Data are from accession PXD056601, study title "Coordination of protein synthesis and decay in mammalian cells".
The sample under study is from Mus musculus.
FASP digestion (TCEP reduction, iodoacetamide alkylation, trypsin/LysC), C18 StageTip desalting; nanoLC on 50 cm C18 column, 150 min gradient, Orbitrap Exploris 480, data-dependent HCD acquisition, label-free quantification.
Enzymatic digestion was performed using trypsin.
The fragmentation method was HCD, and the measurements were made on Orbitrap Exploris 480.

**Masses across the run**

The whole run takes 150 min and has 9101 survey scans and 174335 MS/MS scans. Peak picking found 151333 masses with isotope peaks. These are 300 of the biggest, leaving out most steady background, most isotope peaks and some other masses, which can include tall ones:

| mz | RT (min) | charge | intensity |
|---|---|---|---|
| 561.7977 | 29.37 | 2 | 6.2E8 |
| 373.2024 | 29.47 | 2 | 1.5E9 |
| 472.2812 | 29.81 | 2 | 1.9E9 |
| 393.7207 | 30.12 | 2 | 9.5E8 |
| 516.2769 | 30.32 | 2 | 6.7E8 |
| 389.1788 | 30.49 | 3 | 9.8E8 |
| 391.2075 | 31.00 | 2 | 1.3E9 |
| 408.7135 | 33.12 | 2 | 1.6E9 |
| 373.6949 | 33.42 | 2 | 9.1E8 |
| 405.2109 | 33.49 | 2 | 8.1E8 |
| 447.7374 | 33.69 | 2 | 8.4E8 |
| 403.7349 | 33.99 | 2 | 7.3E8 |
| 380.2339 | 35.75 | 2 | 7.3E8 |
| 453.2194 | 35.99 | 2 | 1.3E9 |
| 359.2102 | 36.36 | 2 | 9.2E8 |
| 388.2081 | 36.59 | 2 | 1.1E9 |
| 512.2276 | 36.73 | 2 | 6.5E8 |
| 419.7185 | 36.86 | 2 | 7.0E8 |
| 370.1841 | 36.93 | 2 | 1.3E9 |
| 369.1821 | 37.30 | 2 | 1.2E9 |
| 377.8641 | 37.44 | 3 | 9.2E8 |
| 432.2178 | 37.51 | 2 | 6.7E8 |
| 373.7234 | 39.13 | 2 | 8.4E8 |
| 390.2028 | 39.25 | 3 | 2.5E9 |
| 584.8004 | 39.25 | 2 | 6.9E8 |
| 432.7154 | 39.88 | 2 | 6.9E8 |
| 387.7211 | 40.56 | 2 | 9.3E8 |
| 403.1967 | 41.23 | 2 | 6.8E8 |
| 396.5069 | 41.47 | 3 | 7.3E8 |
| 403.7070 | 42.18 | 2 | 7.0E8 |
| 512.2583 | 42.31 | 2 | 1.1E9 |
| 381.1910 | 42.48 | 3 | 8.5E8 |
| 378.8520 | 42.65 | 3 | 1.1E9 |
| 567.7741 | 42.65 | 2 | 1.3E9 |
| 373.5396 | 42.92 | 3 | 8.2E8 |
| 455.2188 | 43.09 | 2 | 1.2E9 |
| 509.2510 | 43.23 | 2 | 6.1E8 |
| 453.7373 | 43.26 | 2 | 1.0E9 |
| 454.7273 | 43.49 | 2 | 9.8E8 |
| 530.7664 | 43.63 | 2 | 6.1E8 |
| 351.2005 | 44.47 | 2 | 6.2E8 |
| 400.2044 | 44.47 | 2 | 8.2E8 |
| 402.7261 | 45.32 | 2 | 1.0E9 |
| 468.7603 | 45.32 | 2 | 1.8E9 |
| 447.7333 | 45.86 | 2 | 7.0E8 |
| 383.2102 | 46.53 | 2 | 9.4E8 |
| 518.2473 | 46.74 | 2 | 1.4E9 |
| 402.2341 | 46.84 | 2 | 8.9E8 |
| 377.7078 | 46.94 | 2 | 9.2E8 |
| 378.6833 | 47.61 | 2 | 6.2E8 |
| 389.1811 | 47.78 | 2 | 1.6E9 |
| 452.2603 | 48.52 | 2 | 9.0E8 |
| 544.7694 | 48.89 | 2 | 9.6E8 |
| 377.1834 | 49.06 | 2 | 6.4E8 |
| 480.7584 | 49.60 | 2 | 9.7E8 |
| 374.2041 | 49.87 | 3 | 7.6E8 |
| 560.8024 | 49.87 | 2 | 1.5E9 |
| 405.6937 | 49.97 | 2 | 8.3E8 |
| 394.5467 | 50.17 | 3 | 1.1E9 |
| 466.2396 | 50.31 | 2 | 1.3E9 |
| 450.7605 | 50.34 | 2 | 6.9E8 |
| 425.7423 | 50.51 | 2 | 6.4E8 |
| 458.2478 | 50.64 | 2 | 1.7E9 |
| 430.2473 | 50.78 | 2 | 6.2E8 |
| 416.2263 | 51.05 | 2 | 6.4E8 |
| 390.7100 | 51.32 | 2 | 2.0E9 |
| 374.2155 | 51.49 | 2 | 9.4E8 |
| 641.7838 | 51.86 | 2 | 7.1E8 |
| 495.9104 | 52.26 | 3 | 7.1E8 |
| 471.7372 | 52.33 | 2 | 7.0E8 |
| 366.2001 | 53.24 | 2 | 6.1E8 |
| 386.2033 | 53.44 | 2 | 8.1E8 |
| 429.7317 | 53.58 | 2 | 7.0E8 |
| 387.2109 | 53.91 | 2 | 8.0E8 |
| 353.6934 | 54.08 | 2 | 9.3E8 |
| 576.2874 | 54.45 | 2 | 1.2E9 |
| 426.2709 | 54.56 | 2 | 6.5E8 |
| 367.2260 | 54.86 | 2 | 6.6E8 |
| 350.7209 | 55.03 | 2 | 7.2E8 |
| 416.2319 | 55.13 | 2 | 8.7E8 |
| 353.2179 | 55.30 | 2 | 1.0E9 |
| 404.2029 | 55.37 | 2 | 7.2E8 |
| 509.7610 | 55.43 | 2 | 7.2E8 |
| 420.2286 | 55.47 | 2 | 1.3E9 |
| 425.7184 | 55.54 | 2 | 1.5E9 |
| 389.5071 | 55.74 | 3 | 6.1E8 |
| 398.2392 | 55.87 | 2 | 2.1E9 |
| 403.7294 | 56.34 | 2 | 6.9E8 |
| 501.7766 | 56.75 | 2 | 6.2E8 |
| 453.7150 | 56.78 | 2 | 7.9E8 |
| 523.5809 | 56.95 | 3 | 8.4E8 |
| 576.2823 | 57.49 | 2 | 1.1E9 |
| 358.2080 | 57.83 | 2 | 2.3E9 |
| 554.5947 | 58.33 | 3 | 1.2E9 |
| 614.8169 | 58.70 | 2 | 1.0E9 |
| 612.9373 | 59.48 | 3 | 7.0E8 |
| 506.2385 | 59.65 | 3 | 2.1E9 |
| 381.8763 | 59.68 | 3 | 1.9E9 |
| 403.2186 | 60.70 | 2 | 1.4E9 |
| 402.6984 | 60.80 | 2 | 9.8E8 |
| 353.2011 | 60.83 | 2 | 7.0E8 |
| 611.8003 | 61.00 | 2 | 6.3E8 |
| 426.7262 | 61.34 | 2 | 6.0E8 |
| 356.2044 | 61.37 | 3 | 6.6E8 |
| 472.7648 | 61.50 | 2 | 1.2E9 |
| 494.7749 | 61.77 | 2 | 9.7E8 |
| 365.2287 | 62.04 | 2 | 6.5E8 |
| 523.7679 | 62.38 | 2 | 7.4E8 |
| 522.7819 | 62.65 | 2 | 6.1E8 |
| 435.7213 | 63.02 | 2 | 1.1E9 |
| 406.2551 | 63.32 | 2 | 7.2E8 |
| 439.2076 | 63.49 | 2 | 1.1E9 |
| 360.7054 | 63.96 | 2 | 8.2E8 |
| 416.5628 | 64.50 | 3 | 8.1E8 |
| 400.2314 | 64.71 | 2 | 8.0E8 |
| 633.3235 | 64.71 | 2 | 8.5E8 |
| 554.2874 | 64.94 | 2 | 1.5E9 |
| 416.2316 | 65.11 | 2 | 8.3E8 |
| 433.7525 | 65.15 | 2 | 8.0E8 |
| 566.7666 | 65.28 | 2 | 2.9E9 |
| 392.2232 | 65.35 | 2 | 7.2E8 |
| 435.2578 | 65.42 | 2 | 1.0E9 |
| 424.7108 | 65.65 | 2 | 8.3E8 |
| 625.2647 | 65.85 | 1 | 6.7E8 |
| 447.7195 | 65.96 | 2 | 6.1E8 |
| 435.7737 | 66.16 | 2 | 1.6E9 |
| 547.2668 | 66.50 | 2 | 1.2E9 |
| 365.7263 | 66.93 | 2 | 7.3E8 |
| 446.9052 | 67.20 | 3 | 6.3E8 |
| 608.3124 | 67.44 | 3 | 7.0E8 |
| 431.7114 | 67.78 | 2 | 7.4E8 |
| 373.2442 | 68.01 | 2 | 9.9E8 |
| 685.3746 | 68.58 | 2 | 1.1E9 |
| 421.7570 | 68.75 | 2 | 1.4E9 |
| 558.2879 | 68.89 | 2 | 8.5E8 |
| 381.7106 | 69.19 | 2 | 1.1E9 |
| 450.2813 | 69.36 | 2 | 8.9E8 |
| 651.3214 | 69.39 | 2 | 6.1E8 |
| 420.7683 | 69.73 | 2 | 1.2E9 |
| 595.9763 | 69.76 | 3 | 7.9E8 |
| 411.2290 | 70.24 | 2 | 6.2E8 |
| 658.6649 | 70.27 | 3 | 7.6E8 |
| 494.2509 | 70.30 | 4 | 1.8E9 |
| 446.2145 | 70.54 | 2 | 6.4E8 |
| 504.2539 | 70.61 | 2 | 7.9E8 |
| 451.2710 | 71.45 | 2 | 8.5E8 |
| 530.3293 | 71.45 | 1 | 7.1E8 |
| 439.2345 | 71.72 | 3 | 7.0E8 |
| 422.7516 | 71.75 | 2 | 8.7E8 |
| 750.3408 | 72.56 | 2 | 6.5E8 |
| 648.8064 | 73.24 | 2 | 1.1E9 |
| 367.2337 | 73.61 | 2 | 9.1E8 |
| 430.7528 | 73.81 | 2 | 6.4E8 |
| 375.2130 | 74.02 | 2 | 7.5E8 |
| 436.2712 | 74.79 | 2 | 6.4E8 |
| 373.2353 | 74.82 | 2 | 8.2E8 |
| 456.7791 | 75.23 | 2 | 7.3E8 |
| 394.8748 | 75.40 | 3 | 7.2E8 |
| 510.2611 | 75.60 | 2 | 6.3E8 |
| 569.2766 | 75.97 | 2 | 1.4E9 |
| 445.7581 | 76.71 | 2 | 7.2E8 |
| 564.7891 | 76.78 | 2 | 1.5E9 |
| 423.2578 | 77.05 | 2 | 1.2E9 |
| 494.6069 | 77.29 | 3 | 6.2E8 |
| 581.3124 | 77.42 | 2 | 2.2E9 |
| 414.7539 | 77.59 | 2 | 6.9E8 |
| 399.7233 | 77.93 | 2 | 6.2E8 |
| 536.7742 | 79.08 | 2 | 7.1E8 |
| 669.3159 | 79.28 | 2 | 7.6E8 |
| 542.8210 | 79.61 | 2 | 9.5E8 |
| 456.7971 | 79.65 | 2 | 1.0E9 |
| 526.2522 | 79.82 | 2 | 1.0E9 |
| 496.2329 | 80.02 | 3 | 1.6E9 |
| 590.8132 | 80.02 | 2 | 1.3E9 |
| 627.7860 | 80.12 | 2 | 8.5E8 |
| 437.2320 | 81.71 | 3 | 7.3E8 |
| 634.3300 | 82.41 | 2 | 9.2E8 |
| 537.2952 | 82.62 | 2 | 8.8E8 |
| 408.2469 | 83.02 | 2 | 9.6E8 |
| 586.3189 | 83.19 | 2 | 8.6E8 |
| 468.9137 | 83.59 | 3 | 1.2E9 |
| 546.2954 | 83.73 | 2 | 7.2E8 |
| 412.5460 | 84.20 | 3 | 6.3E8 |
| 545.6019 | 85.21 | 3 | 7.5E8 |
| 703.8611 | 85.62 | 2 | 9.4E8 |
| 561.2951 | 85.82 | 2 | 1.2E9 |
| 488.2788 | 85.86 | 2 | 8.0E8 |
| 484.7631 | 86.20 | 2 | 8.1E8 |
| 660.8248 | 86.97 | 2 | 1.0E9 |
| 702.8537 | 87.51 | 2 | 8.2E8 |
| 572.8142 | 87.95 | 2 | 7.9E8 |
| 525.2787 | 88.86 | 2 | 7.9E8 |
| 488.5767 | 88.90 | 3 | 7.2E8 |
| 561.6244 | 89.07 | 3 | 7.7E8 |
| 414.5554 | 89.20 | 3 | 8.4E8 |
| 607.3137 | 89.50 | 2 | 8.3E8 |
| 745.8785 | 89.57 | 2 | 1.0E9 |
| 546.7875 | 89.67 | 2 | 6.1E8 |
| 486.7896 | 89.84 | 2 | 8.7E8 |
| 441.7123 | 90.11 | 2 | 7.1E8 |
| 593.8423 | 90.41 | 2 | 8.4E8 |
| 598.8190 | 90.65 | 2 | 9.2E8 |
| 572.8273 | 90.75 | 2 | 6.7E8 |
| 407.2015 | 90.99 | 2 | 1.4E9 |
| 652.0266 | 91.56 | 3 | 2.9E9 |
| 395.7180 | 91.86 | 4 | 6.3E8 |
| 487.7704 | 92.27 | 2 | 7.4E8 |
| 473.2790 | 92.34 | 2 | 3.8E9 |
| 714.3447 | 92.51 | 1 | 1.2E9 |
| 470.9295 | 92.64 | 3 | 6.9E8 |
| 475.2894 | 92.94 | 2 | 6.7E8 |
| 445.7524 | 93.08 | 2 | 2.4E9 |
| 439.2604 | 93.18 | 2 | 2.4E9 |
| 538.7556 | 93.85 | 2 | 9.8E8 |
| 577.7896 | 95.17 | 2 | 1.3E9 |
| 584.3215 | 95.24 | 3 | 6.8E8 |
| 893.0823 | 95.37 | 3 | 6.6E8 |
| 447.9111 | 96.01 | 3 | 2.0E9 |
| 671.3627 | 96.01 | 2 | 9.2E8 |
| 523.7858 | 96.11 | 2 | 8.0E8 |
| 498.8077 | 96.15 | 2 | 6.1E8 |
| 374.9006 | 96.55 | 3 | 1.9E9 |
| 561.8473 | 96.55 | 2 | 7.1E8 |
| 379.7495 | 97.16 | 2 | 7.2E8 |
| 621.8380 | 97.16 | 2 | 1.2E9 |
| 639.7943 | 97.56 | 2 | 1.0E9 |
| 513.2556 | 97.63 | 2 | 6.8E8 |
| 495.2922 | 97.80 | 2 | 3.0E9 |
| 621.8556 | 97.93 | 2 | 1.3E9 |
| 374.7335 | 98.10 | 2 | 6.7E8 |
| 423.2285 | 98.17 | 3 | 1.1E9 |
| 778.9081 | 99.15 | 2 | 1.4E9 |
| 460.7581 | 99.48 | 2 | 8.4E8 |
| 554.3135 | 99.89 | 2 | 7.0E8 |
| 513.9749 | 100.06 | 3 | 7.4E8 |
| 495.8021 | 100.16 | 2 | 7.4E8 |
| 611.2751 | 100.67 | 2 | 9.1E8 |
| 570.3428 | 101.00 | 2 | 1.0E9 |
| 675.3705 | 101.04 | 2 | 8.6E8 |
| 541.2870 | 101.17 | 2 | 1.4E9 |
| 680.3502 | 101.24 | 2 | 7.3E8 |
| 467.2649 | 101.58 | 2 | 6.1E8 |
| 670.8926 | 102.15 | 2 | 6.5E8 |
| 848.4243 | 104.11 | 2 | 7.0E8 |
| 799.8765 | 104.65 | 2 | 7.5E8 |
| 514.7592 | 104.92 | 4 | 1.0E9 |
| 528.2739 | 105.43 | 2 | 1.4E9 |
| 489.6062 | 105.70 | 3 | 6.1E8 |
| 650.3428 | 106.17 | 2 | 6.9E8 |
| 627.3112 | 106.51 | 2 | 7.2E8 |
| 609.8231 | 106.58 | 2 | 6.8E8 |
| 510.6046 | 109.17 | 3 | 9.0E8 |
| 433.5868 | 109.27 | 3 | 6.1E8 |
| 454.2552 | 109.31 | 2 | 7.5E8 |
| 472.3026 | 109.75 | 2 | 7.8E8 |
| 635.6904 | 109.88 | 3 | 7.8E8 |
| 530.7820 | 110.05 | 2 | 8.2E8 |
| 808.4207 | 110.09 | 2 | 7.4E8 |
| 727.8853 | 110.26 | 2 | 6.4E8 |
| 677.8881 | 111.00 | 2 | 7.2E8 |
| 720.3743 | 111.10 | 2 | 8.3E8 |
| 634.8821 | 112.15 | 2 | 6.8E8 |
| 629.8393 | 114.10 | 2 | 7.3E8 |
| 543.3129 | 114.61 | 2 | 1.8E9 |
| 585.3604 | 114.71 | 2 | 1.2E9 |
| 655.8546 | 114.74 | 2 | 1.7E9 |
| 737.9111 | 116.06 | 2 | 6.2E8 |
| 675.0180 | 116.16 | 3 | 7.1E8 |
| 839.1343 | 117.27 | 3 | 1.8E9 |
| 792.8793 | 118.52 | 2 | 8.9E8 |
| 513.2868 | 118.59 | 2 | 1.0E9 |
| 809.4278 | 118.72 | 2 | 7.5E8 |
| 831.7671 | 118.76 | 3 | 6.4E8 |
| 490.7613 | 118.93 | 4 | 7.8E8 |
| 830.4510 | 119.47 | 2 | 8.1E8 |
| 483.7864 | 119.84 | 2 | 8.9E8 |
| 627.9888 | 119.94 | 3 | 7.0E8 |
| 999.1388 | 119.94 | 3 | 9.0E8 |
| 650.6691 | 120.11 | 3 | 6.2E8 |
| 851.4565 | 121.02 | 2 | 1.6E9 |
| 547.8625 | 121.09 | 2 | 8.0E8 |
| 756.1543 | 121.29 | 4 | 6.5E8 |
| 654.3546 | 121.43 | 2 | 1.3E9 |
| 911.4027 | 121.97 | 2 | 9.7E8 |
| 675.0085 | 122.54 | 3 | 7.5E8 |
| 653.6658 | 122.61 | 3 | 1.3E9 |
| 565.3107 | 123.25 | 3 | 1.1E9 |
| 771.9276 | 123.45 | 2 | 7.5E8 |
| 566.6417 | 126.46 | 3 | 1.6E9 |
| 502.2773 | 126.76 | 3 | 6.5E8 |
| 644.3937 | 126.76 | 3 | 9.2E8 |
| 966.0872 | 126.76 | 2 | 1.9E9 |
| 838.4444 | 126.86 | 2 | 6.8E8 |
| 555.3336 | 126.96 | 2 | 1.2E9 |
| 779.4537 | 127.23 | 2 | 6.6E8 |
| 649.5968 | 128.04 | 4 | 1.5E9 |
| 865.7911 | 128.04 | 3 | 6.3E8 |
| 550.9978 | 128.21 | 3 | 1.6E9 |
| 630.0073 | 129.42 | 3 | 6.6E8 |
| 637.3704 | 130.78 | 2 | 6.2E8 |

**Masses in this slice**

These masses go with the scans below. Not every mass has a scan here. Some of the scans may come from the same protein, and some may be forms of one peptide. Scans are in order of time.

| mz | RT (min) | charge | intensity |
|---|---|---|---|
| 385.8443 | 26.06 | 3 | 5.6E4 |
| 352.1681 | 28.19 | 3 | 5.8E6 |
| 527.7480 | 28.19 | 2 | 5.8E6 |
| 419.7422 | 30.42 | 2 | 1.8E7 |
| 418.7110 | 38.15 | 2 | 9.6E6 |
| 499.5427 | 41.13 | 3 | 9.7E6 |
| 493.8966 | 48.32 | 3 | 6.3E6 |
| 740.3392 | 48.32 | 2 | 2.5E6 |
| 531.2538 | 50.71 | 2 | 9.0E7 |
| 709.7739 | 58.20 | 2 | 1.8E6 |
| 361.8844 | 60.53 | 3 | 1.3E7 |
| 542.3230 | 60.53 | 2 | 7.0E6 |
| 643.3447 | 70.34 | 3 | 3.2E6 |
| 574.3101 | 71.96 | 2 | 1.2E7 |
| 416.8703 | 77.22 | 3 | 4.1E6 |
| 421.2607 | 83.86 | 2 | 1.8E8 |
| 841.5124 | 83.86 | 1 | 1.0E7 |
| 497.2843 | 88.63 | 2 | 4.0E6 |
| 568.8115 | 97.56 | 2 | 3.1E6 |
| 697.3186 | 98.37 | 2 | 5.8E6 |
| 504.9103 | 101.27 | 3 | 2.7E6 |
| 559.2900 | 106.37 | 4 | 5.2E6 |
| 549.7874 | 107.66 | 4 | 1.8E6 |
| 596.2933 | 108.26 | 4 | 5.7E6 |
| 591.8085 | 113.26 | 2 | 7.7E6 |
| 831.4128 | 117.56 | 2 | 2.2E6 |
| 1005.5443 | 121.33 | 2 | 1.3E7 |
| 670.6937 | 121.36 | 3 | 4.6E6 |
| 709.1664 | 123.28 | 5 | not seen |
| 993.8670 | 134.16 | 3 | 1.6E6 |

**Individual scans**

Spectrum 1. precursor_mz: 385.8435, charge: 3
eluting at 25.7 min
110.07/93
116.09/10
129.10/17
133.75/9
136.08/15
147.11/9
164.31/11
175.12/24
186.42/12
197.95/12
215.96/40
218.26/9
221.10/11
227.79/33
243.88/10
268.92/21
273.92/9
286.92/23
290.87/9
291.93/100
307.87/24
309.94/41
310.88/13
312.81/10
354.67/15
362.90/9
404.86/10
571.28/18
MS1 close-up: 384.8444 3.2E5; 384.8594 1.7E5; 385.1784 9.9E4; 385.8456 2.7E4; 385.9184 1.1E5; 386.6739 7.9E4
Proposed sequence: no reliable match

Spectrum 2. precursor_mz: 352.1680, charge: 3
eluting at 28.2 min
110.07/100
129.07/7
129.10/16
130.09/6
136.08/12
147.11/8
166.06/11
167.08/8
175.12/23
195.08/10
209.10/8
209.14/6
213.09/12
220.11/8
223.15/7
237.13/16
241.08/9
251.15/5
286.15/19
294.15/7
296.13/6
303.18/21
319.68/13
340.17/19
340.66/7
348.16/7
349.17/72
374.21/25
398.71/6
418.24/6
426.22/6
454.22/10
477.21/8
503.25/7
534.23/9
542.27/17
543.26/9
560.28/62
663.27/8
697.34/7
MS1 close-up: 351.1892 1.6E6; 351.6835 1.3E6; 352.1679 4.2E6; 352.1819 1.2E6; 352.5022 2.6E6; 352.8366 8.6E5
Proposed sequence: EEVHGEAQR [near certain, 99%]
From: Proteasome adapter and scaffold protein ECM29 (Ecpas, Q6PDI5)
Peak identities:
y1	175.12
y2	303.18
y3	374.21
y4	503.25
y5	560.28
y6	697.34
y6(2+)	349.17
y7(2+)	398.71
y2-NH3	286.15
y5-H2O	542.27
y5-NH3	543.26
y6-H2O(2+)	340.17
y8-H2O(2+)	454.22
b2-H2O	241.08
b4-H2O	477.21
b5-H2O	534.23
b6-H2O	663.27
internal VH-CO	209.14
internal VH	237.13
imm H	110.07

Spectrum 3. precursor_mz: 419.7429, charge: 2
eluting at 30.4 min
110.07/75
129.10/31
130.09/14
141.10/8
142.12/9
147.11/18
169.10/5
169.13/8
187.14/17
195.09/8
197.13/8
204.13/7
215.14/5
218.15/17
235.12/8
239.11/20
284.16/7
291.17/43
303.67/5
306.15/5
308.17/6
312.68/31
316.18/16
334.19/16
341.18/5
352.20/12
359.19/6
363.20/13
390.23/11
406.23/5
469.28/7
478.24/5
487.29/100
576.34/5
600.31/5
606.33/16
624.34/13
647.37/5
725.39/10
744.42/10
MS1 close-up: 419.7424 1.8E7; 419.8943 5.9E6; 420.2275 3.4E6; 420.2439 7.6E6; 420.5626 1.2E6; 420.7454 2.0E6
Proposed sequence: ITHPVSGK [near certain, 99%]
From: ADP-ribose pyrophosphatase, mitochondrial (Nudt9, Q8BVU5)
Peak identities:
y1	147.11
y2	204.13
y3	291.17
y4	390.23
y5	487.29
y6	624.34
y6(2+)	312.68
y7	725.39
y7(2+)	363.20
b2	215.14
b3	352.20
y1-H2O	129.10
y1-NH3	130.09
y5-H2O	469.28
y6-H2O	606.33
y6-H2O(2+)	303.67
b2-H2O	197.13
b3-H2O	334.19
a2	187.14
internal HP	235.12
internal TH	239.11
internal PVS	284.16
internal PVSG	341.18
imm H	110.07
Likely co-fragmented peptide: APAHHPAAVSTAK, 3+, precursor 419.89. Ions: b2 169.10, y2 218.15, y4 406.23, y6 576.34, y7 647.37, y8 744.42

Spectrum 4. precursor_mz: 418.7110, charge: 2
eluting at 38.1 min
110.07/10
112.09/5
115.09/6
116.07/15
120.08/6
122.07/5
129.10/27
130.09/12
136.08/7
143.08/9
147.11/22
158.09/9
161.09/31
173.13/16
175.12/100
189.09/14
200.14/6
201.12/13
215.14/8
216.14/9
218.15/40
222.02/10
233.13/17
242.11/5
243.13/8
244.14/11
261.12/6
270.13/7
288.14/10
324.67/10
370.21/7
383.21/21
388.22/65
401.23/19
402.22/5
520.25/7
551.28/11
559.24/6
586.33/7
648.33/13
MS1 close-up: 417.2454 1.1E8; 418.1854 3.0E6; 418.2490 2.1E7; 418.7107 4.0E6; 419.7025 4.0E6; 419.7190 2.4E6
Proposed sequence: TSPYPGSK [near certain, 99%]
From: ADP-ribose pyrophosphatase, mitochondrial (Nudt9, Q8BVU5)
Peak identities:
y1	147.11
y4	388.22
y5	551.28
y6	648.33
y6(2+)	324.67
b2	189.09
y1-H2O	129.10
y1-NH3	130.09
y4-H2O	370.21
a2	161.09
internal PGS	242.11
imm Y	136.08

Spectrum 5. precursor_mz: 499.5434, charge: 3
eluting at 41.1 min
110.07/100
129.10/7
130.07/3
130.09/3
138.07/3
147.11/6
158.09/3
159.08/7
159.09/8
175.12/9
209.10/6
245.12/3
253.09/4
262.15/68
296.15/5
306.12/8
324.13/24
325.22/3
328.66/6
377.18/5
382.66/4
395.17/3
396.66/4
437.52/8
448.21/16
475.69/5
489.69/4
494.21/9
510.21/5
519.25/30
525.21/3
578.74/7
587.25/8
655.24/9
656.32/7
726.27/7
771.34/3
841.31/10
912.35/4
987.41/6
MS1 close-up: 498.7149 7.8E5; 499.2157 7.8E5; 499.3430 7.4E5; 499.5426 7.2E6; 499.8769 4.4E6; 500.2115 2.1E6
Proposed sequence: DAHWSEDHAADSR [near certain, 99%]
From: ADP-ribose pyrophosphatase, mitochondrial (Nudt9, Q8BVU5)
Peak identities:
y1	175.12
y2	262.15
y3	377.18
y4	448.21
y5	519.25
y6(2+)	328.66
y7	771.34
y9	987.41
y9(2+)	494.21
y10(2+)	587.25
y11(3+)	437.52
b3	324.13
b4	510.21
b7	841.31
b8(2+)	489.69
b9(2+)	525.21
y1-NH3	158.09
y2-NH3	245.12
y10-NH3(2+)	578.74
b3-H2O	306.12
a2	159.08
internal AH	209.10
internal DH	253.09
internal DHAA	395.17
imm H	110.07
imm W	159.09

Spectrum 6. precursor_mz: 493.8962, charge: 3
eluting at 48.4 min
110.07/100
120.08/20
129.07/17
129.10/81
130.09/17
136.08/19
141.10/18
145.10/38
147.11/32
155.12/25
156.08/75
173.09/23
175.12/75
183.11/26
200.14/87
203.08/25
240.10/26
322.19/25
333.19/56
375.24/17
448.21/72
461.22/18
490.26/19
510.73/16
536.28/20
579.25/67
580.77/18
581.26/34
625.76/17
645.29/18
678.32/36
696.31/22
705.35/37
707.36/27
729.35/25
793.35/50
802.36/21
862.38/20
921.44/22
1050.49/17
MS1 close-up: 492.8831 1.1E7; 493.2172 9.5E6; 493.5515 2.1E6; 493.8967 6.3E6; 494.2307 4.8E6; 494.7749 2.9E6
Proposed sequence: ATEQEKDVMDSAR [near certain, 99%]
From: Proteasome adapter and scaffold protein ECM29 (Ecpas, Q6PDI5)
Peak identities:
y1	175.12
y3	333.19
y4	448.21
y5	579.25
y6	678.32
y7	793.35
y8	921.44
y8(2+)	461.22
y9	1050.49
b2	173.09
b7	802.36
y10-H2O(2+)	580.77
y10-NH3(2+)	581.26
y12-NH3(2+)	696.31
a2	145.10

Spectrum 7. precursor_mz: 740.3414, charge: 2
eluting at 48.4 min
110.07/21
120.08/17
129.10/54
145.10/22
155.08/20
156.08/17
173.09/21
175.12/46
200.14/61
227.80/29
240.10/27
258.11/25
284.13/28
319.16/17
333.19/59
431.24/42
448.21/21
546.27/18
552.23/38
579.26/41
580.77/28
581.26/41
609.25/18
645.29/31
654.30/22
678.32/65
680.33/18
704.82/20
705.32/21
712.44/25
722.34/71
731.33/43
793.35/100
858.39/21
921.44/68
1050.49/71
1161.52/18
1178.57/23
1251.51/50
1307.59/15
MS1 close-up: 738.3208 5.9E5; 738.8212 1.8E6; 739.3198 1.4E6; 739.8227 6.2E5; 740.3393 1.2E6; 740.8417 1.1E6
Same neutral mass as scan 6, at another charge and at about the same time. The peaks in common include that scan's y1, y3, y4, y5, y6, y7, y8 and y9.
Proposed sequence: ATEQEKDVMDSAR [near certain, 99%]
From: Proteasome adapter and scaffold protein ECM29 (Ecpas, Q6PDI5)
Peak identities:
y1	175.12
y3	333.19
y4	448.21
y5	579.26
y6	678.32
y7	793.35
y8	921.44
y9	1050.49
y11	1307.59
y11(2+)	654.30
y12(2+)	704.82
b2	173.09
y10-NH3	1161.52
y10-H2O(2+)	580.77
y10-NH3(2+)	581.26
y11-H2O(2+)	645.29
b2-H2O	155.08
b3-H2O	284.13
b11-NH3(2+)	609.25
a2	145.10
precursor-H2O(2+)	731.33
internal EQ-H2O	240.10
internal EQ	258.11

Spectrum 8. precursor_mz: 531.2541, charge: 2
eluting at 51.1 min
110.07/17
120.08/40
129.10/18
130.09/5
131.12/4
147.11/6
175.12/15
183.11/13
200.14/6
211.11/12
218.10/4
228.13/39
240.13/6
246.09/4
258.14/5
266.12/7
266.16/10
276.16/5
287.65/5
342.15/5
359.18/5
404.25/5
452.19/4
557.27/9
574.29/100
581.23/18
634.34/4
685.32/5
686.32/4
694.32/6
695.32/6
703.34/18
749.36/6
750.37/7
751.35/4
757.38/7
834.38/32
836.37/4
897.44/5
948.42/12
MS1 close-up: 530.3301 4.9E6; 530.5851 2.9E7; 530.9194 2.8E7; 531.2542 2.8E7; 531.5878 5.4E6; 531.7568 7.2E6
Proposed sequence: LNMEPNSTR [near certain, 99%]
From: Cd155 (Pvr, Q91WP1)
Peak identities:
y1	175.12
y5	574.29
y5(2+)	287.65
y6	703.34
y7	834.38
y8	948.42
b2	228.13
b3	359.18
y5-NH3	557.27
y6-H2O	685.32
b2-NH3	211.11
b3-NH3	342.15
a2	200.14
internal NM-CO	218.10
internal NM	246.09
Likely co-fragmented peptide: HQEGEIFDTEKEK, 3+, precursor 530.58. Ions: y1 147.11, b2 266.12, y2 276.16, y3 404.25, b4 452.19, b5 581.23, y5 634.34, b6 694.32

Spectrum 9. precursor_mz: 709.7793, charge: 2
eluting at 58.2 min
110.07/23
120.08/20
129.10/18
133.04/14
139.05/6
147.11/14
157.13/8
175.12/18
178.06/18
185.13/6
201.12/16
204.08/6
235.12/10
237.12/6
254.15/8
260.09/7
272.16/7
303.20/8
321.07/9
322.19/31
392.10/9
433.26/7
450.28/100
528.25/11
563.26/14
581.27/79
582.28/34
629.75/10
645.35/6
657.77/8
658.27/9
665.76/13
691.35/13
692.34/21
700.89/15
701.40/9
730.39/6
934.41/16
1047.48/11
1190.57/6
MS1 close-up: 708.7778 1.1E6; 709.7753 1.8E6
Proposed sequence: none found

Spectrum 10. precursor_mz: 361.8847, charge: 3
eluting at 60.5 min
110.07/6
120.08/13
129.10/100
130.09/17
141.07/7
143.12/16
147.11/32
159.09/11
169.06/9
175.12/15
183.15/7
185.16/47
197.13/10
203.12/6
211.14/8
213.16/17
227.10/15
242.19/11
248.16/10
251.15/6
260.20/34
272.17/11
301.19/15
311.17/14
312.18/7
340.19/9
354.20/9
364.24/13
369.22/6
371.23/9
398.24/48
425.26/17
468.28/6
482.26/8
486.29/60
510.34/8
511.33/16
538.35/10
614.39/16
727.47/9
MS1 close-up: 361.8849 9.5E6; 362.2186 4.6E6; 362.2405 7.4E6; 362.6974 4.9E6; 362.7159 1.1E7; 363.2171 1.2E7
Proposed sequence: EGAVLKPELK [near certain, 99%]
From: Proteasome adapter and scaffold protein ECM29 (Ecpas, Q6PDI5)
Peak identities:
y1	147.11
y2	260.20
y4	486.29
y5	614.39
y6	727.47
y6(2+)	364.24
y1-H2O	129.10
y1-NH3	130.09
y2-H2O	242.19
y3-H2O	371.23
y4-H2O	468.28
b2-H2O	169.06
internal PEL	340.19

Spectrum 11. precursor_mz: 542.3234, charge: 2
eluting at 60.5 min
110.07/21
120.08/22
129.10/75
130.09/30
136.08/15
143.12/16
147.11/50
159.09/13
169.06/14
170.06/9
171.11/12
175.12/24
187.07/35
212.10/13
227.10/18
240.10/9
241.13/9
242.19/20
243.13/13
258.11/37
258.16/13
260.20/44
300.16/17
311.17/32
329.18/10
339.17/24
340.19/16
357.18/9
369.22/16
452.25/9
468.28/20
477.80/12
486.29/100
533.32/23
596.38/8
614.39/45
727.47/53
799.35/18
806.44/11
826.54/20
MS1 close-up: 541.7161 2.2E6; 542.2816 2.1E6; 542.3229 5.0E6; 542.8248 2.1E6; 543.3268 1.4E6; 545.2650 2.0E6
Same neutral mass as scan 10, in a different charge state and at about the same time. Shared peaks include scan 10's y1, y2, y4, y5 and y6.
Proposed sequence: EGAVLKPELK [near certain, 99%]
From: Proteasome adapter and scaffold protein ECM29 (Ecpas, Q6PDI5)
Peak identities:
y1	147.11
y2	260.20
y4	486.29
y5	614.39
y6	727.47
y7	826.54
y9(2+)	477.80
b2	187.07
b3	258.11
b4	357.18
y1-H2O	129.10
y1-NH3	130.09
y2-H2O	242.19
y4-H2O	468.28
y5-H2O	596.38
b2-H2O	169.06
b3-H2O	240.10
b4-H2O	339.17
b5-H2O	452.25
b8-H2O	806.44
a4	329.18
precursor-H2O(2+)	533.32
internal AV-CO	143.12
internal AV	171.11
internal PE	227.10
internal EL	243.13
internal PEL	340.19

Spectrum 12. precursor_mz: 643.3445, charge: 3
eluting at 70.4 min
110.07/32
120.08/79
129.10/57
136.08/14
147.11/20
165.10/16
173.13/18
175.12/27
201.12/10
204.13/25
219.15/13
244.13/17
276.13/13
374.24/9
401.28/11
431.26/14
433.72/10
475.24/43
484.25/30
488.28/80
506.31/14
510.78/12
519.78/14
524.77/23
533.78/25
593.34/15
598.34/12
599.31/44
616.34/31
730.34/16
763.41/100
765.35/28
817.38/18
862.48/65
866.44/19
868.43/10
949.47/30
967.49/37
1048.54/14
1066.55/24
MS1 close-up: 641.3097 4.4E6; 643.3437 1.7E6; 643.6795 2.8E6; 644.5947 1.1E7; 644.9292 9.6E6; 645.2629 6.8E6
Proposed sequence: VKHEVSGETVVFQGGGLGK [near certain, 99%]
From: Proteasome adapter and scaffold protein ECM29 (Ecpas, Q6PDI5)
Peak identities:
y1	147.11
y2	204.13
y4	374.24
y5	431.26
y6	488.28
y7	616.34
y8	763.41
y9	862.48
b5	593.34
b8	866.44
b8(2+)	433.72
b9	967.49
b9(2+)	484.25
b10	1066.55
b10(2+)	533.78
y1-H2O	129.10
y7-NH3	599.31
b9-H2O	949.47
b9-H2O(2+)	475.24
b10-H2O	1048.54
b10-H2O(2+)	524.77
internal TV-CO	173.13
internal TV	201.12
internal VSG	244.13
internal FQ	276.13
imm H	110.07
imm F	120.08

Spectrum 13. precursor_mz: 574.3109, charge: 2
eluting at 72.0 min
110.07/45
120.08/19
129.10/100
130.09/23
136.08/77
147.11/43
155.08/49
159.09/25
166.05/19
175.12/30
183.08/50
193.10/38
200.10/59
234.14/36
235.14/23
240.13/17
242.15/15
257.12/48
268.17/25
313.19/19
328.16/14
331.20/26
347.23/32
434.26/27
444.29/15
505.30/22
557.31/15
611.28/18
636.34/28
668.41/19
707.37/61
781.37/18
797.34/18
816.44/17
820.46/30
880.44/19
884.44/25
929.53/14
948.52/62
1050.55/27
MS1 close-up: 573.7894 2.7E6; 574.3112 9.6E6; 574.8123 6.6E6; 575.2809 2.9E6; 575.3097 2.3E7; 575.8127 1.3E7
Proposed sequence: AQGAIAMASISK [near certain, 99%]
From: Proteasome adapter and scaffold protein ECM29 (Ecpas, Q6PDI5)
Peak identities:
y1	147.11
y2	234.14
y3	347.23
y4	434.26
y5	505.30
y6	636.34
y7	707.37
y8	820.46
y10	948.52
b2	200.10
b3	257.12
b4	328.16
y1-H2O	129.10
y1-NH3	130.09
b2-NH3	183.08
internal GAI	242.15
internal GAIA	313.19

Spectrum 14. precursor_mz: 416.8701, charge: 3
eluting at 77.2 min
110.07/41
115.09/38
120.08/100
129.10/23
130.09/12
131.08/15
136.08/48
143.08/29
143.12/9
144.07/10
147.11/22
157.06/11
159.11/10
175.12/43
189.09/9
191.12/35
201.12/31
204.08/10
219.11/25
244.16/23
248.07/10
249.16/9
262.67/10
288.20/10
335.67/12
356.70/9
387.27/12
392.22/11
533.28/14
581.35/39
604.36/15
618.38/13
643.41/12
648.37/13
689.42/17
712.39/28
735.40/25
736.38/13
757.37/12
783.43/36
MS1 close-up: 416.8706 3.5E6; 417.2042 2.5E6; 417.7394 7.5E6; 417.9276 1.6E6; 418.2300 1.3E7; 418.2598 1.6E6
Proposed sequence: SC[Carbamidomethyl]AFAMGHLVR [near certain, 99%]
From: Proteasome adapter and scaffold protein ECM29 (Ecpas, Q6PDI5)
Peak identities:
y1	175.12
y3	387.27
y4(2+)	262.67
y5	581.35
y6	712.39
y6(2+)	356.70
y7	783.43
y7(2+)	392.22
b2	248.07
imm H	110.07
imm F	120.08

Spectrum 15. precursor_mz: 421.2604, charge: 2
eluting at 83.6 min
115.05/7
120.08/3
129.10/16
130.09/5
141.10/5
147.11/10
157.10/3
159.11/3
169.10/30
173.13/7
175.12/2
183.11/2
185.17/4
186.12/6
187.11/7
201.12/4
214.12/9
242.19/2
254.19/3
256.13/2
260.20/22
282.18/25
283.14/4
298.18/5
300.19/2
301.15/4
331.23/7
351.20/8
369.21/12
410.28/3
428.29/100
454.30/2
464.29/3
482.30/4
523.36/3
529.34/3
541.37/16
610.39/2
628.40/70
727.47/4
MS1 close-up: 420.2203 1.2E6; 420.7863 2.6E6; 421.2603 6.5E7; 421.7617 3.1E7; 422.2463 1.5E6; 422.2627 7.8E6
Proposed sequence: GGVSLPALK [near certain, 99%]
From: Histone H1.5 (H1-5, P43276)
Peak identities:
y1	147.11
y2	260.20
y3	331.23
y4	428.29
y5	541.37
y6	628.40
y7	727.47
b2	115.05
b3	214.12
b4	301.15
y1-H2O	129.10
y1-NH3	130.09
y2-H2O	242.19
y4-H2O	410.28
y6-H2O	610.39
b4-H2O	283.14
a3	186.12
internal PA-CO	141.10
internal GV	157.10
internal VS-CO	159.11
internal PA	169.10
internal SL-CO	173.13
internal SL-H2O	183.11
internal VS	187.11
internal SL	201.12
internal LPA	282.18
internal SLP	298.18
internal VSL	300.19
internal SLPA	369.21

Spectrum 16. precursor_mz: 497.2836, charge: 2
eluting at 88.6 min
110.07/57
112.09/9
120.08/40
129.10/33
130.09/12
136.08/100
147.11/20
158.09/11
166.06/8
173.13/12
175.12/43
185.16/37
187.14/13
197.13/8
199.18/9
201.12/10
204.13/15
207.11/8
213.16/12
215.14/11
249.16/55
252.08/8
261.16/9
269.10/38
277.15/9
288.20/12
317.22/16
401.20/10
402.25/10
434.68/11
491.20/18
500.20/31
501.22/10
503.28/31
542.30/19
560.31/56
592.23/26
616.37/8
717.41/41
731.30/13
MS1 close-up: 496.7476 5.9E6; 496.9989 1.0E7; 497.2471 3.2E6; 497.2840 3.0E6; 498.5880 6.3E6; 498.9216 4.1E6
Proposed sequence: YITIGELGK [near certain, 99%]
From: Pseudouridylate synthase TRUB1 (Trub1, Q8C0D0)
Peak identities:
y1	147.11
y2	204.13
y3	317.22
y5	503.28
y7	717.41
b2	277.15
y1-H2O	129.10
y1-NH3	130.09
a2	249.16
internal TIGE	401.20
imm Y	136.08

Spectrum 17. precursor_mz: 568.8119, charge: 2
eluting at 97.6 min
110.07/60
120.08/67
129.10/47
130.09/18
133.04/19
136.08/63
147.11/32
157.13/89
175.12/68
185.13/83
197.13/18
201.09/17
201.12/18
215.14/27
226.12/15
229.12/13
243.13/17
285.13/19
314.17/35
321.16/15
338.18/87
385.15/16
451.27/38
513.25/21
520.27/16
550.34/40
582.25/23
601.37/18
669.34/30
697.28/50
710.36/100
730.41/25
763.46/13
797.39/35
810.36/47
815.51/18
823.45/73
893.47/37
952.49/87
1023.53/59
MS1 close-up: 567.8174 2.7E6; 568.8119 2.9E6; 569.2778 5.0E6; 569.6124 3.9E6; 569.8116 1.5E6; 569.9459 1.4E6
Proposed sequence: LAELC[Carbamidomethyl]VLYR [near certain, 99%]
From: DNA polymerase alpha subunit B (Pola2, P33611)
Peak identities:
y1	175.12
y2	338.18
y3	451.27
y4	550.34
y5	710.36
y6	823.45
y7	952.49
y8	1023.53
b2	185.13
b3	314.17
y2-NH3	321.16
a2	157.13
internal AE	201.09
internal EL-CO	215.14
internal EL	243.13
imm C(cam)	133.04
imm Y	136.08

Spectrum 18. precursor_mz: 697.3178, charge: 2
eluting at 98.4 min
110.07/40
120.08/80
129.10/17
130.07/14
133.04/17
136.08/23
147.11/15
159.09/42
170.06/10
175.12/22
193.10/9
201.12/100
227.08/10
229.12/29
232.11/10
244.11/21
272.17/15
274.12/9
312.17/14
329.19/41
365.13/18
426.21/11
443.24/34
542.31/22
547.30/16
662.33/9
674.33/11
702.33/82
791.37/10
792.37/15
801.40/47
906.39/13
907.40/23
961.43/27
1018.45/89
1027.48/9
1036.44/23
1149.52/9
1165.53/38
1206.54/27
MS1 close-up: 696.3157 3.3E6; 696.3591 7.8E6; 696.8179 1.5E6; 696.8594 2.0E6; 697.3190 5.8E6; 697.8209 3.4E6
Proposed sequence: DIFGC[Carbamidomethyl]VC[Carbamidomethyl]VNPGR [near certain, 99%]
From: DNA polymerase alpha subunit B (Pola2, P33611)
Peak identities:
y1	175.12
y3	329.19
y4	443.24
y5	542.31
y6	702.33
y7	801.40
y8	961.43
y9	1018.45
y10	1165.53
b2	229.12
y3-NH3	312.17
y4-NH3	426.21
a2	201.12
internal FGC[Carbamidomethyl]	365.13
imm F	120.08
imm C(cam)	133.04
Likely co-fragmented peptide: WGLEDEDFQPR, 2+, precursor 696.32. Ions: b2 244.11, y2 272.17, y4 547.30, y5 662.33, y6 791.37, y7 906.39

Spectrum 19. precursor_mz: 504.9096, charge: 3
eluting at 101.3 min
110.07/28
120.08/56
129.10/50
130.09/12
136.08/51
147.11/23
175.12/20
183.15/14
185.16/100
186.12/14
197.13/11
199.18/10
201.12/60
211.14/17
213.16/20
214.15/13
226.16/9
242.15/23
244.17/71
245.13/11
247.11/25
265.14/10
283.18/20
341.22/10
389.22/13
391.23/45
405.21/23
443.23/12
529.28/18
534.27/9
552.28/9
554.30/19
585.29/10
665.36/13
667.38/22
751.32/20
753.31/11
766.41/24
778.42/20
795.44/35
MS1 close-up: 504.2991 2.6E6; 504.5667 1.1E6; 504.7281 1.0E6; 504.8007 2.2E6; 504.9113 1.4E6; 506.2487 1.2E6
Proposed sequence: DIYSMHTFLTER [very likely, 90%]
From: Poly(ADP-ribose) glycohydrolase (Parg, O88622)
Peak identities:
y1	175.12
y3	405.21
y5	665.36
y6	766.41
y7-H2O(2+)	443.23
y9-H2O(2+)	552.28
a2	201.12
imm H	110.07
imm F	120.08
imm Y	136.08
Likely co-fragmented peptide: VIQIYFPK, 2+, precursor 504.30. Ions: y1 147.11, b2 213.16, y2 244.17, b3 341.22, y3 391.23, y4 554.30, y5 667.38, y6 795.44

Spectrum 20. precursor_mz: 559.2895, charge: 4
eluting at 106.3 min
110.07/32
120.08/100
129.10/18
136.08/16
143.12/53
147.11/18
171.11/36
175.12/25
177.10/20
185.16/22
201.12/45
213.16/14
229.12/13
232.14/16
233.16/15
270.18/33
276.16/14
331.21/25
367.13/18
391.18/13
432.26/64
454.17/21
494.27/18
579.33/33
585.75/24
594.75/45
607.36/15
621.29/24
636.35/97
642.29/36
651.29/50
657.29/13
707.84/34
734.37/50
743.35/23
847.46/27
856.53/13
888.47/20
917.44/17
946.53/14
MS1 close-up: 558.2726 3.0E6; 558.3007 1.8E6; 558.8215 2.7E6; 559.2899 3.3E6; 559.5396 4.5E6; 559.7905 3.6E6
Proposed sequence: DNHSPEVQHGSLLALGFTVGR [near certain, 99%]
From: Proteasome adapter and scaffold protein ECM29 (Ecpas, Q6PDI5)
Peak identities:
y1	175.12
y2	232.14
y3	331.21
y4	432.26
y5	579.33
y6	636.35
b3	367.13
b4	454.17
b11(2+)	594.75
b12(2+)	651.29
b13(2+)	707.84
b14(2+)	743.35
b11-H2O(2+)	585.75
b12-H2O(2+)	642.29
internal SL	201.12
internal EV	229.12
imm H	110.07
imm F	120.08
Likely co-fragmented peptide: GIVILMVDEK, 2+, precursor 558.82. Ions: y1 147.11, b2 171.11, b3 270.18, y2 276.16, y3 391.18, y5 621.29, y6 734.37, y7 847.46, y8 946.53

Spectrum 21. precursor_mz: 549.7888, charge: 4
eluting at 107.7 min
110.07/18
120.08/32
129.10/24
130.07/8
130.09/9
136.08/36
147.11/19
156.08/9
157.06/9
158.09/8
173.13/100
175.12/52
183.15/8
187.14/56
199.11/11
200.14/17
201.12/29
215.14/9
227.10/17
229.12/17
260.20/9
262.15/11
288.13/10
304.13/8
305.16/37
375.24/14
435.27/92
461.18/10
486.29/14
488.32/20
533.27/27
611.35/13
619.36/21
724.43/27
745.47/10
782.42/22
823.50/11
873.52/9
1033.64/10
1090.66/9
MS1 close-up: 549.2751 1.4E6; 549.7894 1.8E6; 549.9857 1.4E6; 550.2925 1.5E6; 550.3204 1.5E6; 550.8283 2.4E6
Proposed sequence: TLSLQFVHHIC[Carbamidomethyl]LTC[Carbamidomethyl]PEIK [toss-up, 60%]; alternatively something unlisted [toss-up, 40%]
From: Proteasome adapter and scaffold protein ECM29 (Ecpas, Q6PDI5), if the peptide is right
Peak identities:
y1	147.11
y2	260.20
y4	486.29
b2	215.14
y1-H2O	129.10
y1-NH3	130.09
a2	187.14
imm H	110.07
imm F	120.08
Likely co-fragmented peptide: TVSGVNGPLVILDHVK, 3+, precursor 549.99. Ions: b2 201.12, y5 611.35, y6 724.43, y7 823.50, y9 1033.64, y10 1090.66

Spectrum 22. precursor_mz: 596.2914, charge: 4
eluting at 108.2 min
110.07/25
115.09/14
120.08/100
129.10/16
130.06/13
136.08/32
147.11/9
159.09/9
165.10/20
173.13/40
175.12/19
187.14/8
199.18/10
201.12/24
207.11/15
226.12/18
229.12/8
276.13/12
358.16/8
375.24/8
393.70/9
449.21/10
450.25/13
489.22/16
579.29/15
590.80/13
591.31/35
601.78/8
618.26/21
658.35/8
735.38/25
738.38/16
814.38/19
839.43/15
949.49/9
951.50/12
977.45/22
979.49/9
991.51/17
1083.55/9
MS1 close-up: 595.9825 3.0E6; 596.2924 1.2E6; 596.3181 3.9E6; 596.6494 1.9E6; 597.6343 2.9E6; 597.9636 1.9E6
Proposed sequence: DVHHEPVYPQPPFTFSELSR [near certain, 99%]
From: DNA polymerase alpha subunit B (Pola2, P33611)
Peak identities:
y1	175.12
y3	375.24
y5	591.31
y6	738.38
y7	839.43
y9	1083.55
y10(2+)	590.80
b4	489.22
b5	618.26
b6(2+)	358.16
b7	814.38
b8	977.45
b10(2+)	601.78
internal LS-CO	173.13
internal LS	201.12
internal PQ	226.12
imm H	110.07
imm F	120.08
imm Y	136.08

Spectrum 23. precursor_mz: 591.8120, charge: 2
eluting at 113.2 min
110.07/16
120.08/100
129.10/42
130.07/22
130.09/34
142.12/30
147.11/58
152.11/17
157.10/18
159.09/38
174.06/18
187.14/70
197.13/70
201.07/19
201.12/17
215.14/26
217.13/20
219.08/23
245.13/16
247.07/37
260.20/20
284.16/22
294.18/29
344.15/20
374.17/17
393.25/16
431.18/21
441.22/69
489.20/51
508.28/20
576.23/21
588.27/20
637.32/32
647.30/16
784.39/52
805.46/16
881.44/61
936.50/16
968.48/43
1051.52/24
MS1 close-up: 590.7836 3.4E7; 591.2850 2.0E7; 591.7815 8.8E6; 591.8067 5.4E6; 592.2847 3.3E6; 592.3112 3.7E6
Proposed sequence: LTSPFEDVFK [very likely, 90%]
From: DNA polymerase alpha subunit B (Pola2, P33611)
Peak identities:
y1	147.11
y2	294.18
y3	393.25
y4	508.28
y5	637.32
y6	784.39
y7	881.44
y7(2+)	441.22
y8	968.48
b2	215.14
y1-H2O	129.10
y1-NH3	130.09
b2-H2O	197.13
b3-H2O	284.16
a2	187.14
internal PF-CO	217.13
internal PF	245.13
internal EDV	344.15
internal PFE	374.17
internal PFED	489.20
internal PFEDV	588.27
imm F	120.08

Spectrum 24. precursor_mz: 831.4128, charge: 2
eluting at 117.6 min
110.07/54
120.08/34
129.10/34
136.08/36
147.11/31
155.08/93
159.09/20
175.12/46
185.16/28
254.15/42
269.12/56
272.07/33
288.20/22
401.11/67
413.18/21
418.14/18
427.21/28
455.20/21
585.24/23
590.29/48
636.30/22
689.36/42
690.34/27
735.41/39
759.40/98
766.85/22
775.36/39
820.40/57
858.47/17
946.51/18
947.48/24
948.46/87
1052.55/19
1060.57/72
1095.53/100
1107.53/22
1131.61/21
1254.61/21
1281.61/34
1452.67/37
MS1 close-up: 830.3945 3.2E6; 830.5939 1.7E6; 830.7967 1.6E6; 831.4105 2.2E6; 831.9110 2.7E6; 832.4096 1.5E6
Proposed sequence: QC[Carbamidomethyl]ELAPTLLTAMEGK [very likely, 90%]
From: Proteasome adapter and scaffold protein ECM29 (Ecpas, Q6PDI5)
Peak identities:
y1	147.11
y6	636.30
y10	1060.57
y11	1131.61
b3	418.14
y1-H2O	129.10
y9-NH3	946.51
b2-NH3	272.07
b3-NH3	401.11
b5-NH3	585.24

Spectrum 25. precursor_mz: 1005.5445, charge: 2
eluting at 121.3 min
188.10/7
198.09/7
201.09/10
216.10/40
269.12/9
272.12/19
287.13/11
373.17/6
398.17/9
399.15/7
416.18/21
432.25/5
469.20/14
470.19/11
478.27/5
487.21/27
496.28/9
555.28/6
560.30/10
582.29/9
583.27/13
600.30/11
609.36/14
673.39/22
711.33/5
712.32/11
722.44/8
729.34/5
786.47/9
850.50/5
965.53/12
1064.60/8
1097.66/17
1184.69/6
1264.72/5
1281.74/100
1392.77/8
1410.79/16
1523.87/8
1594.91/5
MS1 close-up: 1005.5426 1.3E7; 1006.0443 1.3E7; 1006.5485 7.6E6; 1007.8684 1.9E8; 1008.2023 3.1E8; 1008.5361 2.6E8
Proposed sequence: NTAEALEPSPTLILQDVAK [near certain, 99%]
From: Cd155 (Pvr, Q91WP1)
Peak identities:
y4	432.25
y5	560.30
y6	673.39
y7	786.47
y10	1097.66
y11	1184.69
y12	1281.74
y13	1410.79
y14	1523.87
y15	1594.91
b2	216.10
b3	287.13
b4	416.18
b5	487.21
b6	600.30
b7	729.34
y12-NH3	1264.72
y13-H2O	1392.77
b2-H2O	198.09
b3-H2O	269.12
b4-H2O	398.17
b4-NH3	399.15
b5-H2O	469.20
b5-NH3	470.19
b6-H2O	582.29
b6-NH3	583.27
b7-H2O	711.33
b7-NH3	712.32
a2	188.10
internal AE	201.09
internal AEA	272.12
internal TAEA	373.17
internal PSPTL	496.28
internal PSPTLI	609.36

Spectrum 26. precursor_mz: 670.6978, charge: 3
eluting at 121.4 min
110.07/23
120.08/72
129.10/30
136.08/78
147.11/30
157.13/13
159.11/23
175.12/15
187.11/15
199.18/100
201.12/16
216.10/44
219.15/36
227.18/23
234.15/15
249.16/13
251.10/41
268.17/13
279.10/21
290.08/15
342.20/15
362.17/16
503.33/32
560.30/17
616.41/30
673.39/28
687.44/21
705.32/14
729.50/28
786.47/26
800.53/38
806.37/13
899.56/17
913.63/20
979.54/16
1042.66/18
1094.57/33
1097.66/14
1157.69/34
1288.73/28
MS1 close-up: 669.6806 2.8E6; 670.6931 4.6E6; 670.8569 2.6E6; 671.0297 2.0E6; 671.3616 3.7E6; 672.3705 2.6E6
Same neutral mass as scan 25, in a different charge state and at about the same time. Shared peaks include that scan's b2, y5, y6, y7 and y10.
Proposed sequence: NTAEALEPSPTLILQDVAK [very likely, 90%]
From: Cd155 (Pvr, Q91WP1)
Peak identities:
y1	147.11
y3(2+)	159.11
y5	560.30
y6	673.39
y7	786.47
y8	899.56
y10	1097.66
b2	216.10
y1-H2O	129.10
y2-NH3	201.12

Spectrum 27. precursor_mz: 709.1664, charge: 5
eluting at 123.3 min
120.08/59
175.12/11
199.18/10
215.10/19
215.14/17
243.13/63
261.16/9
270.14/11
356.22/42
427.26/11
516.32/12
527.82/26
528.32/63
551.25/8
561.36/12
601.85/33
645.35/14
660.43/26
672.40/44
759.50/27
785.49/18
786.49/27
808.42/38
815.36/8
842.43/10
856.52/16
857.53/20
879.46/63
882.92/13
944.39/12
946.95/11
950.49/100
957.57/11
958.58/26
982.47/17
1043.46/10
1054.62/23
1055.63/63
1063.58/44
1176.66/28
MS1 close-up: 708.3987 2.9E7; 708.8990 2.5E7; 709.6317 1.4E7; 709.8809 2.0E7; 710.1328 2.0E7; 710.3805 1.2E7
Proposed sequence: not identified

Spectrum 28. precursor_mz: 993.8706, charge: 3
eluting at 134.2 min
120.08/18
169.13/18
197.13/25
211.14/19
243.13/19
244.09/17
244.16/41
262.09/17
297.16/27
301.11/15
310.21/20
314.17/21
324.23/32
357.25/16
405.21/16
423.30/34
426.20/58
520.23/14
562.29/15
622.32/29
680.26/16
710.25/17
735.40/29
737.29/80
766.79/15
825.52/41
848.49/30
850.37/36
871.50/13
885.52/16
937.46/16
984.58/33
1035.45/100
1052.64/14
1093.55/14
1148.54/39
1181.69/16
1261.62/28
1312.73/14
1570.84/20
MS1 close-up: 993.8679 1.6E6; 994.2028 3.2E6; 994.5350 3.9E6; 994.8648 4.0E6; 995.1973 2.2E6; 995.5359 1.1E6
Proposed sequence: IEAFTPLLVPAQEPVILLGQIGC[Carbamidomethyl]DSNGK [near certain, 99%]
From: DNA polymerase alpha subunit B (Pola2, P33611)
Peak identities:
y4	405.21
y5	520.23
y6	680.26
y7	737.29
y8	850.37
y10	1035.45
y11	1148.54
y12	1261.62
y15	1570.84
b2	243.13
b3	314.17
b5	562.29
b8	885.52
b9	984.58
y12-H2O(2+)	622.32
internal VP-CO	169.13
internal VP	197.13
internal PL	211.14
internal PAQ	297.16
internal LVP	310.21
internal PLL	324.23
internal PLLV	423.30
internal PAQE	426.20
imm F	120.08

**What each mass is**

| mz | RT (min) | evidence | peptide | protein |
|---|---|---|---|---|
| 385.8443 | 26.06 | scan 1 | not assigned | - |
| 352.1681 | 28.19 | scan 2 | EEVHGEAQR | Ecpas |
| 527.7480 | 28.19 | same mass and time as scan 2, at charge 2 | EEVHGEAQR | Ecpas |
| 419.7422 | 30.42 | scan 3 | ITHPVSGK | Nudt9 |
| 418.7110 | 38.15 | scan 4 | TSPYPGSK | Nudt9 |
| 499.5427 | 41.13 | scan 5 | DAHWSEDHAADSR | Nudt9 |
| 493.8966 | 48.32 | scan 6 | ATEQEKDVMDSAR | Ecpas |
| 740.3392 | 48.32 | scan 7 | ATEQEKDVMDSAR | Ecpas |
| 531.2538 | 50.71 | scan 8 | LNMEPNSTR | Pvr |
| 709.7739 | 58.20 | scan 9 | not assigned | - |
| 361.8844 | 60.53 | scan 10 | EGAVLKPELK | Ecpas |
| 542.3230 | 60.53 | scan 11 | EGAVLKPELK | Ecpas |
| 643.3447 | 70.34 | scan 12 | VKHEVSGETVVFQGGGLGK | Ecpas |
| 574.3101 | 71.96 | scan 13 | AQGAIAMASISK | Ecpas |
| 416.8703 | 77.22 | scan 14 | SC[Carbamidomethyl]AFAMGHLVR | Ecpas |
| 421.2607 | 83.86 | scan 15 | GGVSLPALK | H1-5 |
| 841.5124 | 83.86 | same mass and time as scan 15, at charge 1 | GGVSLPALK | H1-5 |
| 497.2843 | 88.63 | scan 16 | YITIGELGK | Trub1 |
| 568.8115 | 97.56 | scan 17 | LAELC[Carbamidomethyl]VLYR | Pola2 |
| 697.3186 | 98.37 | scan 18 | DIFGC[Carbamidomethyl]VC[Carbamidomethyl]VNPGR | Pola2 |
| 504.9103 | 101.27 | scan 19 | DIYSMHTFLTER | Parg |
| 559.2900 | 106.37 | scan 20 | DNHSPEVQHGSLLALGFTVGR | Ecpas |
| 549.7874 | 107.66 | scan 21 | TLSLQFVHHIC[Carbamidomethyl]LTC[Carbamidomethyl]PEIK (uncertain) | Ecpas, if the peptide is right |
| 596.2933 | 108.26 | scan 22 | DVHHEPVYPQPPFTFSELSR | Pola2 |
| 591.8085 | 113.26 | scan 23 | LTSPFEDVFK | Pola2 |
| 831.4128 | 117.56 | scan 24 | QC[Carbamidomethyl]ELAPTLLTAMEGK | Ecpas |
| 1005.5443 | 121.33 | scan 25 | NTAEALEPSPTLILQDVAK | Pvr |
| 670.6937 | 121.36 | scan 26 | NTAEALEPSPTLILQDVAK | Pvr |
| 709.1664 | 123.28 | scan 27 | not assigned | - |
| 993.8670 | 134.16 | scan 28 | IEAFTPLLVPAQEPVILLGQIGC[Carbamidomethyl]DSNGK | Pola2 |

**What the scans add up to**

- Scans 2, 6, 7, 10, 11, 12, 13, 14, 20 and 24: 8 peptides of Proteasome adapter and scaffold protein ECM29 (Ecpas, Q6PDI5). These scans cover residues 109-123, 311-320, 523-531, 737-757, 1033-1051, 1314-1326, 1414-1424 and 1540-1551 of its 1840 residues. Scan 21 may belong here too.
- Scans 3, 4 and 5: 3 peptides of ADP-ribose pyrophosphatase, mitochondrial (Nudt9, Q8BVU5). These scans cover residues 67-74, 187-194 and 336-348 of its 350 residues.
- Scans 8, 25 and 26: 2 peptides of Cd155 (Pvr, Q91WP1). These scans cover residues 147-165 and 400-408 of its 408 residues.
- Scans 17, 18, 22, 23 and 28: 5 peptides of DNA polymerase alpha subunit B (Pola2, P33611). These scans cover residues 27-35, 237-264, 394-403, 428-447 and 550-561 of its 600 residues.